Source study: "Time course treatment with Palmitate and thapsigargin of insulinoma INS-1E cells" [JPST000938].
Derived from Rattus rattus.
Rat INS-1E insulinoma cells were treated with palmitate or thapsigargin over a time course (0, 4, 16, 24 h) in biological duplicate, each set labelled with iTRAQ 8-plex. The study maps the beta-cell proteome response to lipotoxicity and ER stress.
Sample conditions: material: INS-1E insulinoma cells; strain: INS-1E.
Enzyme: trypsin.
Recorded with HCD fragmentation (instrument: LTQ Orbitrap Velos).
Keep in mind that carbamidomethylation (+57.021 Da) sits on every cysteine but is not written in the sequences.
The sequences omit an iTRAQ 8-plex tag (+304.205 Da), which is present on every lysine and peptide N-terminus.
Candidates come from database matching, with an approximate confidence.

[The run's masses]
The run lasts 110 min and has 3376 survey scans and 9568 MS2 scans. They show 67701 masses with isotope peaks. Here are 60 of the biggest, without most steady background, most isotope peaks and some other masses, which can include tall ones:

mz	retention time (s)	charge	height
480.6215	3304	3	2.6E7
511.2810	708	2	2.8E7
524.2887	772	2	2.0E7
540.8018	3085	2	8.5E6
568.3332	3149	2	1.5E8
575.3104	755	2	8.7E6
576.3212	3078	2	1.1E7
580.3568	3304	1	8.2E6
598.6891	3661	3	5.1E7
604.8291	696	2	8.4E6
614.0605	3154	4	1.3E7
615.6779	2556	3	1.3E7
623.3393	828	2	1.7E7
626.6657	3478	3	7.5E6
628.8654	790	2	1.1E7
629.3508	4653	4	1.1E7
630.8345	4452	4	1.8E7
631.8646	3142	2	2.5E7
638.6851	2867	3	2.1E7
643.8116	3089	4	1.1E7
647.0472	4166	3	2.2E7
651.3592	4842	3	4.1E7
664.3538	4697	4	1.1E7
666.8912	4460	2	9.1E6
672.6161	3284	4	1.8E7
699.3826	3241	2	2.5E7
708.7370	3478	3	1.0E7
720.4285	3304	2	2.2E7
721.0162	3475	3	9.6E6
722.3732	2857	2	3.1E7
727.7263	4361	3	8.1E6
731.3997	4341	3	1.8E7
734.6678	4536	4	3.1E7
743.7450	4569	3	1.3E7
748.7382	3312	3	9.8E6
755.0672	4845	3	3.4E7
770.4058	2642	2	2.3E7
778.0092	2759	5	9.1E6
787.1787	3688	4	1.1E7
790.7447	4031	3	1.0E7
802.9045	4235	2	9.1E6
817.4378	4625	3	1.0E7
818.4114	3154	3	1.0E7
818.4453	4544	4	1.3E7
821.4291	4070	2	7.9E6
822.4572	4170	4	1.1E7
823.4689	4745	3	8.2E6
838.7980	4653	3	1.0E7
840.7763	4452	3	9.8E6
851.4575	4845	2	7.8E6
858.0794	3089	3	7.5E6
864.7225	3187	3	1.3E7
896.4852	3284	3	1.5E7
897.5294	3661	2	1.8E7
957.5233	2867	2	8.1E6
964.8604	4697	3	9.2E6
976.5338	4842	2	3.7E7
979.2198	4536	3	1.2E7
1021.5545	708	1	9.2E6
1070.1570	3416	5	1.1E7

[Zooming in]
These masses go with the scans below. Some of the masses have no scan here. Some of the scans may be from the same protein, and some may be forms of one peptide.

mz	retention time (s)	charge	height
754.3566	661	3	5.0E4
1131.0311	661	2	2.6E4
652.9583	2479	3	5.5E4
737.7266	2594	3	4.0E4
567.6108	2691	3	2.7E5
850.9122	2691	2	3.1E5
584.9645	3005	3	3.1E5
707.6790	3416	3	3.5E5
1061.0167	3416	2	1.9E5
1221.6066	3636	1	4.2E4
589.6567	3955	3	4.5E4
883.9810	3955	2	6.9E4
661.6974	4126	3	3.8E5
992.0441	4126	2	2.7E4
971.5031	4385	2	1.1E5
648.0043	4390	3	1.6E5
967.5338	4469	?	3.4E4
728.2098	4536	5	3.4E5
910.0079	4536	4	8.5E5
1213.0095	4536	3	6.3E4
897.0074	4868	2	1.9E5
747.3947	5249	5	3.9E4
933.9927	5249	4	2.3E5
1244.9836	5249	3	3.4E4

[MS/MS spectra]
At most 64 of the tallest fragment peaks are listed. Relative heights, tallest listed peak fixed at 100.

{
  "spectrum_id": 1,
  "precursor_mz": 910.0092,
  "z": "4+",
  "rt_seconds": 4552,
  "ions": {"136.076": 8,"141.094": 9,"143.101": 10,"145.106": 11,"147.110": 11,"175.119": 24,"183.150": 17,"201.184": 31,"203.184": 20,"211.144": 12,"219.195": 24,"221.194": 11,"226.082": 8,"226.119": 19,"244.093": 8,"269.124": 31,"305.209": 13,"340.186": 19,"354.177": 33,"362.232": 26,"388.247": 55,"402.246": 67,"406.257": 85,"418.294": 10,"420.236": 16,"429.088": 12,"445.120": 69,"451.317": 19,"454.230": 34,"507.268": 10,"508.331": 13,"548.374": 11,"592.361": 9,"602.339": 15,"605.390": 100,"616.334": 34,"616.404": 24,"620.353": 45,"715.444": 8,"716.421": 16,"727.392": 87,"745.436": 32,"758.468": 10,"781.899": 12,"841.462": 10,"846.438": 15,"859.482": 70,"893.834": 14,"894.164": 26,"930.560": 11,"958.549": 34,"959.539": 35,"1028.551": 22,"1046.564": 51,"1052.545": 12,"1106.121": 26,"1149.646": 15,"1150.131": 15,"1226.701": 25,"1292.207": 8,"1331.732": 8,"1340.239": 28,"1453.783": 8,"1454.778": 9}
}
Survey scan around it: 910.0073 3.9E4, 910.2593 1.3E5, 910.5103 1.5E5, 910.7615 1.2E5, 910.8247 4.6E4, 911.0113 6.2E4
Assignment: TPLENVPGNLSPIKDPDRLLQDVDINR (strong)
Source protein: Neurobeachin (Nbea, A0A8I6AP41, Rattus norvegicus)
Matched peaks: 175.119 [y(1)], 269.124 [internal PGN], 305.209 [cleaved tag], 340.186 [internal PLE], 402.246 [y(3)], 406.257 [b(1)], 454.230 [internal PLEN], 616.334 [y(5)], 616.404 [b(3)], 727.392 [y(12)²⁺], 745.436 [b(4)], 758.468 [internal PIKD], 841.462 [b(5)-H2O], 859.482 [b(5)], 893.834 [y(21)³⁺], 894.164 [y(21)³⁺+i], 930.560 [a(6)], 958.549 [b(6)], 959.539 [b(6)+i], 1106.121 [y(16)²⁺], 1149.646 [y(17)²⁺], 1150.131 [y(17)²⁺+i], 1226.701 [b(9)], 1331.732 [y(21)-NH3²⁺], 1340.239 [y(21)²⁺], 1453.783 [y(12)], 1454.778 [y(12)+i]

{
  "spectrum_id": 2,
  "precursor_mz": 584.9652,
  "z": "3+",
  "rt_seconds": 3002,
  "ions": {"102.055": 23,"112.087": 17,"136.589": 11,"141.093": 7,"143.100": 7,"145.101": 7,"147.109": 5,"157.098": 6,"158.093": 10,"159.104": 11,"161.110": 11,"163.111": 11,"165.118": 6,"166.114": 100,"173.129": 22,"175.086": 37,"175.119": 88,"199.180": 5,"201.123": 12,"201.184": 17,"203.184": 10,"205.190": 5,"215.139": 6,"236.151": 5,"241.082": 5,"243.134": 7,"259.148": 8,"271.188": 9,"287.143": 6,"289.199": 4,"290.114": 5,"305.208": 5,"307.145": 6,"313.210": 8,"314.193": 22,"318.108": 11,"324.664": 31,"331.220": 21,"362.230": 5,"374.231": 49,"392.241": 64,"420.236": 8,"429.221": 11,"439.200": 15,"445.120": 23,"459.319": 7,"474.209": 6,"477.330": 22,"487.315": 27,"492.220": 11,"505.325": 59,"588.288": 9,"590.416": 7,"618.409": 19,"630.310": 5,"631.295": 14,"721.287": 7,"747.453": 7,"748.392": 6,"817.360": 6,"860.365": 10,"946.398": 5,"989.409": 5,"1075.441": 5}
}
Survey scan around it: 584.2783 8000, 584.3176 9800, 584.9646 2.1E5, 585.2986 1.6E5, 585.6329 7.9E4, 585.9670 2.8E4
Assignment: SLIEEGGDW(ox)DRR (moderate)
Source protein: 26S proteasome non-ATPase regulatory subunit 6 (Psmd6, Q6PCT9, Rattus norvegicus), if the peptide is right
Matched peaks: 102.055 [immonium E], 112.087 [immonium R-NH3], 158.093 [y(1)-NH3], 166.114 [y(2)²⁺], 175.119 [y(1)], 215.139 [internal IE-CO], 243.134 [internal IE], 290.114 [internal DW(ox)-CO], 305.208 [cleaved tag], 313.210 [y(2)-H2O], 314.193 [y(2)-NH3], 318.108 [internal DW(ox)], 324.664 [y(4)²⁺], 331.220 [y(2)], 392.241 [b(1)], 429.221 [y(3)-NH3], 439.200 [y(7)²⁺], 474.209 [internal W(ox)DR], 477.330 [a(2)], 487.315 [b(2)-H2O], 505.325 [b(2)], 590.416 [a(3)], 618.409 [b(3)], 630.310 [y(4)-H2O], 631.295 [y(4)-NH3], 747.453 [b(4)], 860.365 [y(7)-NH3], 989.409 [y(8)-NH3]

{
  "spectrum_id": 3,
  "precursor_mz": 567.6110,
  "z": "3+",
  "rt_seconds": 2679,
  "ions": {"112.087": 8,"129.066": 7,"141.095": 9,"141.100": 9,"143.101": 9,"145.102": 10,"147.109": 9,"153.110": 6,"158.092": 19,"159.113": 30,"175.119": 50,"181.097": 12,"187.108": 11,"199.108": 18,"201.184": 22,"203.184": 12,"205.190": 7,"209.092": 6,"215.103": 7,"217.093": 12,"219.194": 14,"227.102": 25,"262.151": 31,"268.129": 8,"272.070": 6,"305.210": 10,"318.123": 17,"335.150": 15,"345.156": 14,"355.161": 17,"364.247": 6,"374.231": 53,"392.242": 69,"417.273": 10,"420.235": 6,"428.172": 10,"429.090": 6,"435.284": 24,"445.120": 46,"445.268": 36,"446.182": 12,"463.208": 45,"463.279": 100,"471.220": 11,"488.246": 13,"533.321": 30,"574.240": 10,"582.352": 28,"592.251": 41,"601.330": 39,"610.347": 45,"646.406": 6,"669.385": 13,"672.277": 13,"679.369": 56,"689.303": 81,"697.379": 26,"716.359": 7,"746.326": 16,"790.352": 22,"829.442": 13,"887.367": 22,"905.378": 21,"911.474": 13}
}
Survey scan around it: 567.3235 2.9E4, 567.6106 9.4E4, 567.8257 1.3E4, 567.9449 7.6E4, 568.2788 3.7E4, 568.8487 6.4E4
Assignment: SAFSVDTPEQCR (very strong)
Source protein: Gem-associated protein 5 (Gemin5, D3ZGD0, Rattus norvegicus)
Matched peaks: 112.087 [immonium R-NH3], 158.092 [y(1)-NH3], 159.113 [internal SV-CO], 175.119 [y(1)], 181.097 [internal TP-H2O], 187.108 [internal SV], 199.108 [internal TP], 209.092 [internal PE-H2O], 215.103 [internal VD], 227.102 [internal PE], 305.210 [cleaved tag], 318.123 [y(2)-NH3], 335.150 [y(2)], 345.156 [y(5)²⁺], 355.161 [internal PEQ], 364.247 [a(1)], 392.242 [b(1)], 435.284 [a(2)], 445.268 [b(2)-H2O], 446.182 [y(3)-NH3], 463.208 [y(3)], 463.279 [b(2)], 574.240 [y(4)-H2O], 582.352 [a(3)], 592.251 [y(4)], 610.347 [b(3)], 669.385 [a(4)], 672.277 [y(5)-NH3], 679.369 [b(4)-H2O], 689.303 [y(5)], 697.379 [b(4)], 790.352 [y(6)], 887.367 [y(7)-H2O], 905.378 [y(7)], 911.474 [b(6)]

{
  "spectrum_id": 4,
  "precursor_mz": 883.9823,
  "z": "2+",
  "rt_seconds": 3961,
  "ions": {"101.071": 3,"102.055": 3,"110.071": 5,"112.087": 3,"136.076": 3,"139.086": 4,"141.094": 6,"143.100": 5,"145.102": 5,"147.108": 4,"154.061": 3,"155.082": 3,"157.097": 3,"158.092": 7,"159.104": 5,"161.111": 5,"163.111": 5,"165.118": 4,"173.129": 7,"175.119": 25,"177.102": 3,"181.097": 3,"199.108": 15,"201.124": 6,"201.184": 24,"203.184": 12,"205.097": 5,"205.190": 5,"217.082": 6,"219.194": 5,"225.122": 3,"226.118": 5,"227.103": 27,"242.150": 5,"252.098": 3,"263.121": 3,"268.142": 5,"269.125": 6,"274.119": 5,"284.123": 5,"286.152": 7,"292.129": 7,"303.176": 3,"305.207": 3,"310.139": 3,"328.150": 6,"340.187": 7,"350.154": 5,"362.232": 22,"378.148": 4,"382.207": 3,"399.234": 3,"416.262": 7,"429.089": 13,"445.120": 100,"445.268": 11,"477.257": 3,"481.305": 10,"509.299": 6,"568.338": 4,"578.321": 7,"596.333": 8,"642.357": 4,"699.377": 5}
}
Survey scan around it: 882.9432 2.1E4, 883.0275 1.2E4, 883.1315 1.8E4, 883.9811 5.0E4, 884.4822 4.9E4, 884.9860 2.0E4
Assignment: GFSIVTDTPELQR (very strong)
Source protein: Lasp-2 (Nebl, A6JM82, Rattus norvegicus)
Matched peaks: 101.071 [immonium Q], 102.055 [immonium E], 112.087 [immonium R-NH3], 158.092 [y(1)-NH3], 175.119 [y(1)], 286.152 [y(2)-NH3], 303.176 [y(2)], 305.207 [cleaved tag], 310.139 [internal TPE-H2O], 328.150 [internal TPE], 340.187 [internal PEL], 362.232 [b(1)], 399.234 [y(3)-NH3], 416.262 [y(3)], 481.305 [a(2)], 509.299 [b(2)], 568.338 [a(3)], 578.321 [b(3)-H2O], 596.333 [b(3)], 642.357 [y(5)]

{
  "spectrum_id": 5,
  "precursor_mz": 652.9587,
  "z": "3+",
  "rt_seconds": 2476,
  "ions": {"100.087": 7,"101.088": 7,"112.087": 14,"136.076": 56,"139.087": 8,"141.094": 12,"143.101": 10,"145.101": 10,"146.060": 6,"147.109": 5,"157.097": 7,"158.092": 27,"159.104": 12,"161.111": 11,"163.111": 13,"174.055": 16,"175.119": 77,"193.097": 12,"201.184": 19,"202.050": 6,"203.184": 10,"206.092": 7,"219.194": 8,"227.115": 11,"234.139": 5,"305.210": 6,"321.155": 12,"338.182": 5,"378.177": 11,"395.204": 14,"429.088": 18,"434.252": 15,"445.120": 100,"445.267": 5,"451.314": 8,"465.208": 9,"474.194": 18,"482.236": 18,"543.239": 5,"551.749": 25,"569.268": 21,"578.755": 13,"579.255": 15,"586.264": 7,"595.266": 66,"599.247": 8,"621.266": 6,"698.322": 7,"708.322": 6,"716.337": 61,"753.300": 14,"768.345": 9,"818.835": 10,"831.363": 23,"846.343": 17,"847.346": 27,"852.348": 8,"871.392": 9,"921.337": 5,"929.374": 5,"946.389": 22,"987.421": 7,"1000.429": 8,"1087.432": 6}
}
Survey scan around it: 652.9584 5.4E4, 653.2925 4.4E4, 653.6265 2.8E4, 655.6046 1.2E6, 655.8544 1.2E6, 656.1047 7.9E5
Assignment: no reliable match

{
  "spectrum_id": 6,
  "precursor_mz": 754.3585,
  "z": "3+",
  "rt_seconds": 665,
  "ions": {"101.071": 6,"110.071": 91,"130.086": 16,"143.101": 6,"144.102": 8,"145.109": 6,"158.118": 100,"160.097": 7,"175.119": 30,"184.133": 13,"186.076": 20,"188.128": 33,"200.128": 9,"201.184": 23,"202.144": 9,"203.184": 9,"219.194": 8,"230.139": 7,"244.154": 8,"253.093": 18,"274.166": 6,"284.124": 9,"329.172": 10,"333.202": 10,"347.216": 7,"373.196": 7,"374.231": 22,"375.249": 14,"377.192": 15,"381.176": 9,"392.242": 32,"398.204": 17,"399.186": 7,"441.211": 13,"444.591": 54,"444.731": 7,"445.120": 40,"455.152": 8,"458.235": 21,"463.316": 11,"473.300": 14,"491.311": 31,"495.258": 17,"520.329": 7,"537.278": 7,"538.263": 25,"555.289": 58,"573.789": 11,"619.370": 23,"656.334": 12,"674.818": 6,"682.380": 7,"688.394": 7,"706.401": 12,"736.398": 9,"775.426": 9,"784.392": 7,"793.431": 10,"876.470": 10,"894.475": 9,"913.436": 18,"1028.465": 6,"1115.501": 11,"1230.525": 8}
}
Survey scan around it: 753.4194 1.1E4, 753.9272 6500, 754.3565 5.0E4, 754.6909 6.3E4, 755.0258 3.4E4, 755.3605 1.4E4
Assignment: SVQSSTHDSDEQTPPGER (very strong)
Source protein: Condensin-2 complex subunit D3 (Ncapd3, A0A140UHX3, Rattus norvegicus)
Matched peaks: 101.071 [immonium Q], 110.071 [immonium H], 175.119 [y(1)], 253.093 [internal HD], 284.124 [internal PGE], 381.176 [internal PPGE], 392.242 [b(1)], 441.211 [y(4)-NH3], 455.152 [internal HDSD], 458.235 [y(4)], 463.316 [a(2)], 473.300 [b(2)-H2O], 491.311 [b(2)], 537.278 [y(5)-H2O], 538.263 [y(5)-NH3], 555.289 [y(5)], 573.789 [b(8)²⁺], 619.370 [b(3)], 656.334 [y(6)], 674.818 [b(10)²⁺], 688.394 [b(4)-H2O], 706.401 [b(4)], 775.426 [b(5)-H2O], 784.392 [y(7)], 793.431 [b(5)], 876.470 [b(6)-H2O], 894.475 [b(6)], 913.436 [y(8)], 1028.465 [y(9)], 1115.501 [y(10)], 1230.525 [y(11)]

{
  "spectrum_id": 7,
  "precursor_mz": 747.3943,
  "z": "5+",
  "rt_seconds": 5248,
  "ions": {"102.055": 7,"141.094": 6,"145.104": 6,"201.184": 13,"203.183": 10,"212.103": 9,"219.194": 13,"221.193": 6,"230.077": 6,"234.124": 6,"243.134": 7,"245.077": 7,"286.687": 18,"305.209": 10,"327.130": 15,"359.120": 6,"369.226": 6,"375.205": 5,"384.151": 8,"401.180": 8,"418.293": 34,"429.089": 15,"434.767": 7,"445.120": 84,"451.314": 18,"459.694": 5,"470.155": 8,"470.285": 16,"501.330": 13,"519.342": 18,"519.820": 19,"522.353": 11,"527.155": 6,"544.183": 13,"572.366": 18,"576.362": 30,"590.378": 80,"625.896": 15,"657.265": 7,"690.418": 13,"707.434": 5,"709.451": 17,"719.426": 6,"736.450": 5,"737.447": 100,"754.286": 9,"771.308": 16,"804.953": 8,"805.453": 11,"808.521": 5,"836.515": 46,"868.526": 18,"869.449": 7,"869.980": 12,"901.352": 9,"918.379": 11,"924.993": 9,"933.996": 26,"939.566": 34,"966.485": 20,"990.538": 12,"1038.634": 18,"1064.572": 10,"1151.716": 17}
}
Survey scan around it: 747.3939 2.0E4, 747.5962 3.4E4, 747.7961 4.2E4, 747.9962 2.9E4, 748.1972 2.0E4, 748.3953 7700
Assignment: ITAFVPNDGCLNFIEENDEVLVAGFGRK (very strong)
Source protein: Small ribosomal subunit protein uS12 (Rps23, P62268, Rattus norvegicus)
Matched peaks: 102.055 [immonium E], 212.103 [internal PN], 230.077 [internal ND], 243.134 [internal IE], 245.077 [internal DE], 305.209 [cleaved tag], 327.130 [internal PND], 359.120 [internal END], 375.205 [internal LNF], 384.151 [internal PNDG], 418.293 [b(1)], 434.767 [y(5)²⁺], 451.314 [y(1)], 470.285 [y(6)²⁺], 501.330 [b(2)-H2O], 519.342 [b(2)], 519.820 [y(7)²⁺], 544.183 [internal PNDGC], 572.366 [b(3)-H2O], 576.362 [y(8)²⁺], 590.378 [b(3)], 625.896 [y(9)²⁺], 657.265 [internal PNDGCL], 690.418 [y(10)²⁺], 709.451 [a(4)], 737.447 [b(4)], 804.953 [y(12)²⁺], 805.453 [y(12)²⁺+i], 808.521 [a(5)], 836.515 [b(5)], 868.526 [y(5)], 924.993 [y(14)-H2O²⁺], 933.996 [y(14)²⁺], 939.566 [y(6)], 966.485 [y(23)³⁺], 990.538 [y(15)²⁺], 1038.634 [y(7)], 1151.716 [y(8)]

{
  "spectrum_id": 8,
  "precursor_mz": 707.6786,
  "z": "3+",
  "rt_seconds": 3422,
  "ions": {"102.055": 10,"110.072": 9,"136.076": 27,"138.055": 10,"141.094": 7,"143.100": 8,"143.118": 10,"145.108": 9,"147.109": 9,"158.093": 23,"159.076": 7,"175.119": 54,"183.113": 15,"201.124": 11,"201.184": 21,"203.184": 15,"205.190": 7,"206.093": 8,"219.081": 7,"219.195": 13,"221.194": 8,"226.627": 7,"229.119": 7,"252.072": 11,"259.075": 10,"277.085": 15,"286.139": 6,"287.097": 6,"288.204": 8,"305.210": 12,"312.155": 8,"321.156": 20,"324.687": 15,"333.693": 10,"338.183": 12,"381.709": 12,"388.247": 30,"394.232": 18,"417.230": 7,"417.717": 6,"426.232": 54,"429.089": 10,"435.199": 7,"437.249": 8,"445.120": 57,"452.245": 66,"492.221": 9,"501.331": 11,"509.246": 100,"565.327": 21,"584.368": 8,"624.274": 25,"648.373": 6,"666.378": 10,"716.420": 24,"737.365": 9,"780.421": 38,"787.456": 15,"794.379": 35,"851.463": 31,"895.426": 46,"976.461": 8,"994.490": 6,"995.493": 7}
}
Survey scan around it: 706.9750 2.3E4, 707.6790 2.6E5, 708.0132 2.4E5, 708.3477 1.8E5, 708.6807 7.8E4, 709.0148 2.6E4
Assignment: M(ox)LTNAM(ox)EVTGLDGNYR (very strong)
Source protein: Serine/threonine-protein kinase mTOR (Mtor, P42346, Rattus norvegicus)
Matched peaks: 102.055 [immonium E], 136.076 [immonium Y], 158.093 [y(1)-NH3], 159.076 [internal TG], 175.119 [y(1)], 183.113 [internal VT-H2O], 201.124 [internal VT], 219.081 [internal AM(ox)], 229.119 [internal EV], 259.075 [internal M(ox)E-H2O], 277.085 [internal M(ox)E], 286.139 [internal GLD], 287.097 [internal DGN], 305.210 [cleaved tag], 321.156 [y(2)-NH3], 338.183 [y(2)], 435.199 [y(3)-NH3], 452.245 [b(1)], 492.221 [y(4)-NH3], 501.331 [b(2)-CH4SO], 509.246 [y(4)], 565.327 [b(2)], 624.274 [y(5)], 648.373 [b(3)-H2O], 666.378 [b(3)], 716.420 [b(4)-CH4SO], 737.365 [y(6)], 780.421 [b(4)], 787.456 [b(5)-CH4SO], 794.379 [y(7)], 851.463 [b(5)], 895.426 [y(8)], 994.490 [y(9)], 995.493 [y(9)+i]

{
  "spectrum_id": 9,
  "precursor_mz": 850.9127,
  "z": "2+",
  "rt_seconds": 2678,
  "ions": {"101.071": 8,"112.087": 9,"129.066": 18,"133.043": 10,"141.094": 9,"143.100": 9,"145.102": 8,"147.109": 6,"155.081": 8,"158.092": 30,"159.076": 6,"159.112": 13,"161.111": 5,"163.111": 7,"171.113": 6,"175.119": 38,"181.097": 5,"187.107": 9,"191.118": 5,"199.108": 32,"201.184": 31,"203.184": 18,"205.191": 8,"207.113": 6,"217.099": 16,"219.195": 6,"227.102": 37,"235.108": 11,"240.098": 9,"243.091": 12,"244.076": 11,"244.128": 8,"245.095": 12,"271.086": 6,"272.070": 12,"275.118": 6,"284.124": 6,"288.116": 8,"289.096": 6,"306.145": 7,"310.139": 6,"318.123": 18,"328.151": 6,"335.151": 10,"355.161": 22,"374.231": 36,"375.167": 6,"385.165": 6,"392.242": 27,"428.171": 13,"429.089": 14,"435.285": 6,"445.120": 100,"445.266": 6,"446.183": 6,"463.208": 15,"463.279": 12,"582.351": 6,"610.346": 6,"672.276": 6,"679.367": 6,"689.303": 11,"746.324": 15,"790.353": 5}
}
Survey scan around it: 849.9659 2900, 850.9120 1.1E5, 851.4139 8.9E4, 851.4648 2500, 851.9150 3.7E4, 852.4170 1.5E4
Same neutral mass as scan 3, at another charge and at about the same time. Shared peaks include that scan's b(1), b(2), b(3), y(1), y(2), y(3), y(5) and y(6).
Assignment: SAFSVDTPEQCR (very strong)
Source protein: Gem-associated protein 5 (Gemin5, D3ZGD0, Rattus norvegicus)
Matched peaks: 101.071 [immonium Q], 112.087 [immonium R-NH3], 133.043 [immonium C(cam)], 158.092 [y(1)-NH3], 175.119 [y(1)], 306.145 [internal AFS], 310.139 [internal TPE-H2O], 318.123 [y(2)-NH3], 328.151 [internal TPE], 335.151 [y(2)], 355.161 [internal PEQ], 392.242 [b(1)], 435.285 [a(2)], 445.266 [b(2)-H2O], 446.183 [y(3)-NH3], 463.208 [y(3)], 463.279 [b(2)], 582.351 [a(3)], 610.346 [b(3)], 672.276 [y(5)-NH3], 679.367 [b(4)-H2O], 689.303 [y(5)], 790.353 [y(6)]

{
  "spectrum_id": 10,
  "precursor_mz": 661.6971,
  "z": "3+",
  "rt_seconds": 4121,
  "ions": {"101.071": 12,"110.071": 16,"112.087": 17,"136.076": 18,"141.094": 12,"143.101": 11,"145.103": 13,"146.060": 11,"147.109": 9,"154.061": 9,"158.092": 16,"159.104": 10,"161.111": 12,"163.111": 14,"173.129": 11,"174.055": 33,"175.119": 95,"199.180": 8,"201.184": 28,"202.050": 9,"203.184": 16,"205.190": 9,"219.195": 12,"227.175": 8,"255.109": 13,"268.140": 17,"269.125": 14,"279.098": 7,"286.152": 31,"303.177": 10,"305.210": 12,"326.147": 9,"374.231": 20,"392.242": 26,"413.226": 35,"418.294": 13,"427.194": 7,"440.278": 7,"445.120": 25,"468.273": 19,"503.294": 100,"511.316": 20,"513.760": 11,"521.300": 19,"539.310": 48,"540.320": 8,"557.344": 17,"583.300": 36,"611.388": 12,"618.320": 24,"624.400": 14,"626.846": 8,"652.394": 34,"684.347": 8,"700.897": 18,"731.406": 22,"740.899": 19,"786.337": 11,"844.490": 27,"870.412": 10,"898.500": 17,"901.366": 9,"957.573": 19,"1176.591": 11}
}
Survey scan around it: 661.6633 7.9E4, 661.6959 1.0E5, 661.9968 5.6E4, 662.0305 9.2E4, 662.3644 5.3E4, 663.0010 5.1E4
Assignment: YDTADRILIDSIQR (very strong)
Source protein: Endoplasmic reticulum metallopeptidase 1 (Ermp1, Q6UPR8, Rattus norvegicus)
Matched peaks: 101.071 [immonium Q], 112.087 [immonium R-NH3], 136.076 [immonium Y], 158.092 [y(1)-NH3], 175.119 [y(1)], 199.180 [internal IL-CO], 227.175 [internal IL], 286.152 [y(2)-NH3], 303.177 [y(2)], 305.210 [cleaved tag], 440.278 [a(1)], 468.273 [b(1)], 503.294 [y(4)], 513.760 [b(6)²⁺], 557.344 [y(9)²⁺], 583.300 [b(2)], 618.320 [y(5)], 626.846 [b(8)²⁺], 684.347 [b(3)], 700.897 [y(12)²⁺], 731.406 [y(6)], 740.899 [b(10)²⁺], 844.490 [y(7)], 870.412 [b(5)], 957.573 [y(8)]

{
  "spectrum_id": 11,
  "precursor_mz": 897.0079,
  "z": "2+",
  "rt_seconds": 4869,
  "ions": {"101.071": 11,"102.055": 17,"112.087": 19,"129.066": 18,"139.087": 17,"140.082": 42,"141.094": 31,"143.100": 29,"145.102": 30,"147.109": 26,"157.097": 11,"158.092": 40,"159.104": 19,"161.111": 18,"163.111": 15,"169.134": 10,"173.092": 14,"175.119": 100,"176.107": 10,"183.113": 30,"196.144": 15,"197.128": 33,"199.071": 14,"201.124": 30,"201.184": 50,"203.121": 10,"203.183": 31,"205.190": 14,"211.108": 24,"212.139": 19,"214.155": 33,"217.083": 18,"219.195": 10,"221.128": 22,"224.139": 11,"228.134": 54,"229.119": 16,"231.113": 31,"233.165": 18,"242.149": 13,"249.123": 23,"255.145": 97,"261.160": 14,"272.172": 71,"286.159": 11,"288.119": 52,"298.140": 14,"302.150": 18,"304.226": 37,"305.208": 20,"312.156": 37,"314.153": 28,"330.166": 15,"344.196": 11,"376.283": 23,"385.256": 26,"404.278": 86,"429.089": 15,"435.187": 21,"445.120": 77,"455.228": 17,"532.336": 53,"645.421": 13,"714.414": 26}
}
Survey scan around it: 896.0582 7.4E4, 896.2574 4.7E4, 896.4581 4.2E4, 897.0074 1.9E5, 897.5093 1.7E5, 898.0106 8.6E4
Assignment: VQIFTADLSEIPR (very strong)
Source protein: Histone-lysine N-methyltransferase, H3 lysine-36 specific (Nsd1, A0A8I6AMN8, Rattus norvegicus)
Matched peaks: 101.071 [immonium Q], 102.055 [immonium E], 112.087 [immonium R-NH3], 158.092 [y(1)-NH3], 175.119 [y(1)], 255.145 [y(2)-NH3], 272.172 [y(2)], 288.119 [internal TAD], 305.208 [cleaved tag], 312.156 [internal LSE-H2O], 330.166 [internal LSE], 376.283 [a(1)], 385.256 [y(3)], 404.278 [b(1)], 435.187 [internal FTAD], 532.336 [b(2)], 645.421 [b(3)], 714.414 [y(6)]

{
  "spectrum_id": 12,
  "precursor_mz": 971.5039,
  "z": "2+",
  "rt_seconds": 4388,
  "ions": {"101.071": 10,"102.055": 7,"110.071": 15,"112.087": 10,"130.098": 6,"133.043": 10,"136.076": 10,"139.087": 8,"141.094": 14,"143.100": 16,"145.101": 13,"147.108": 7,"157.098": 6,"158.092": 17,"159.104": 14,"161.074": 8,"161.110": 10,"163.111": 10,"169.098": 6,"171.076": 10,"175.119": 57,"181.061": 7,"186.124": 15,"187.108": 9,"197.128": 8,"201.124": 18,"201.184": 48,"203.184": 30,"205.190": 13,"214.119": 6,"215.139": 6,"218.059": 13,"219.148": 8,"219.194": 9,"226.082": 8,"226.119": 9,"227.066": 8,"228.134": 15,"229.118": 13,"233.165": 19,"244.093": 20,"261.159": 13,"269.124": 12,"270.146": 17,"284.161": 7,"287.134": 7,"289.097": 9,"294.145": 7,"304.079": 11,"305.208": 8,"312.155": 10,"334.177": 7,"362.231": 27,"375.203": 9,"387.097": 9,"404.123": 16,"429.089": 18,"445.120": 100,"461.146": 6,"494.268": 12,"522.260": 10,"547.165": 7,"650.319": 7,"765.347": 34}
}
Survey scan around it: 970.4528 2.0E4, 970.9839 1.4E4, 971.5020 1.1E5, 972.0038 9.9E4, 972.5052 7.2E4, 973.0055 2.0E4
Assignment: GCQDITSVFLNVER (strong)
Source protein: Putative GTP-binding protein 6 (Gtpbp6, A0A8I5ZU18, Rattus norvegicus)
Matched peaks: 101.071 [immonium Q], 102.055 [immonium E], 112.087 [immonium R-NH3], 133.043 [immonium C(cam)], 158.092 [y(1)-NH3], 175.119 [y(1)], 287.134 [y(2)-NH3], 305.208 [cleaved tag], 362.231 [b(1)], 494.268 [a(2)], 522.260 [b(2)], 650.319 [b(3)], 765.347 [b(4)]

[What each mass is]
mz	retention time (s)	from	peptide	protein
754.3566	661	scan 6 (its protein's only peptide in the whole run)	SVQSSTHDSDEQTPPGER	Ncapd3 (rests on one peptide)
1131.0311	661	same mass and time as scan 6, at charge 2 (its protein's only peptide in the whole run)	SVQSSTHDSDEQTPPGER	Ncapd3 (rests on one peptide)
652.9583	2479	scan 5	unknown	-
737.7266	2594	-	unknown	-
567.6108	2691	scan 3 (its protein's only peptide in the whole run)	SAFSVDTPEQCR	Gemin5 (rests on one peptide)
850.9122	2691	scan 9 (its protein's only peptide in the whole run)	SAFSVDTPEQCR	Gemin5 (rests on one peptide)
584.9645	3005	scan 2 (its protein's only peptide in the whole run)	SLIEEGGDW(ox)DRR (uncertain)	Psmd6, if the peptide is right (rests on one peptide)
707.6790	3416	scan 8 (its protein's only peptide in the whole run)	M(ox)LTNAM(ox)EVTGLDGNYR	Mtor (rests on one peptide)
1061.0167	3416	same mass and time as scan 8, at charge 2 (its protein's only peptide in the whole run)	M(ox)LTNAM(ox)EVTGLDGNYR	Mtor (rests on one peptide)
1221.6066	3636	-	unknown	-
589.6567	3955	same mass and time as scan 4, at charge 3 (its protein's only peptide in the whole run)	GFSIVTDTPELQR	Nebl (rests on one peptide)
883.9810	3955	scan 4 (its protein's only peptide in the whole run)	GFSIVTDTPELQR	Nebl (rests on one peptide)
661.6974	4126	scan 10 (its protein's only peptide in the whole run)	YDTADRILIDSIQR	Ermp1 (rests on one peptide)
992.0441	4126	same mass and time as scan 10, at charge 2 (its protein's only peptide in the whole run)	YDTADRILIDSIQR	Ermp1 (rests on one peptide)
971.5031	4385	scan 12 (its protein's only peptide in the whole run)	GCQDITSVFLNVER	Gtpbp6 (rests on one peptide)
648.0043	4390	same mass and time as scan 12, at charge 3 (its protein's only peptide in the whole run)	GCQDITSVFLNVER	Gtpbp6 (rests on one peptide)
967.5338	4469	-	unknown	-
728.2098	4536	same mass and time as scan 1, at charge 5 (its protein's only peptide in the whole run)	TPLENVPGNLSPIKDPDRLLQDVDINR	Nbea (rests on one peptide)
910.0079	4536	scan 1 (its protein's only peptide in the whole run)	TPLENVPGNLSPIKDPDRLLQDVDINR	Nbea (rests on one peptide)
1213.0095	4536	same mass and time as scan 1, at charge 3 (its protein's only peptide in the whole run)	TPLENVPGNLSPIKDPDRLLQDVDINR	Nbea (rests on one peptide)
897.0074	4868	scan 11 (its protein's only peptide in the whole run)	VQIFTADLSEIPR	Nsd1 (rests on one peptide)
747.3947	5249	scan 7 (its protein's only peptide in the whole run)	ITAFVPNDGCLNFIEENDEVLVAGFGRK	Rps23 (rests on one peptide)
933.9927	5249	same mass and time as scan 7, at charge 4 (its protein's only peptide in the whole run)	ITAFVPNDGCLNFIEENDEVLVAGFGRK	Rps23 (rests on one peptide)
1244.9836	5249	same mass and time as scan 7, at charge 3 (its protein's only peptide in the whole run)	ITAFVPNDGCLNFIEENDEVLVAGFGRK	Rps23 (rests on one peptide)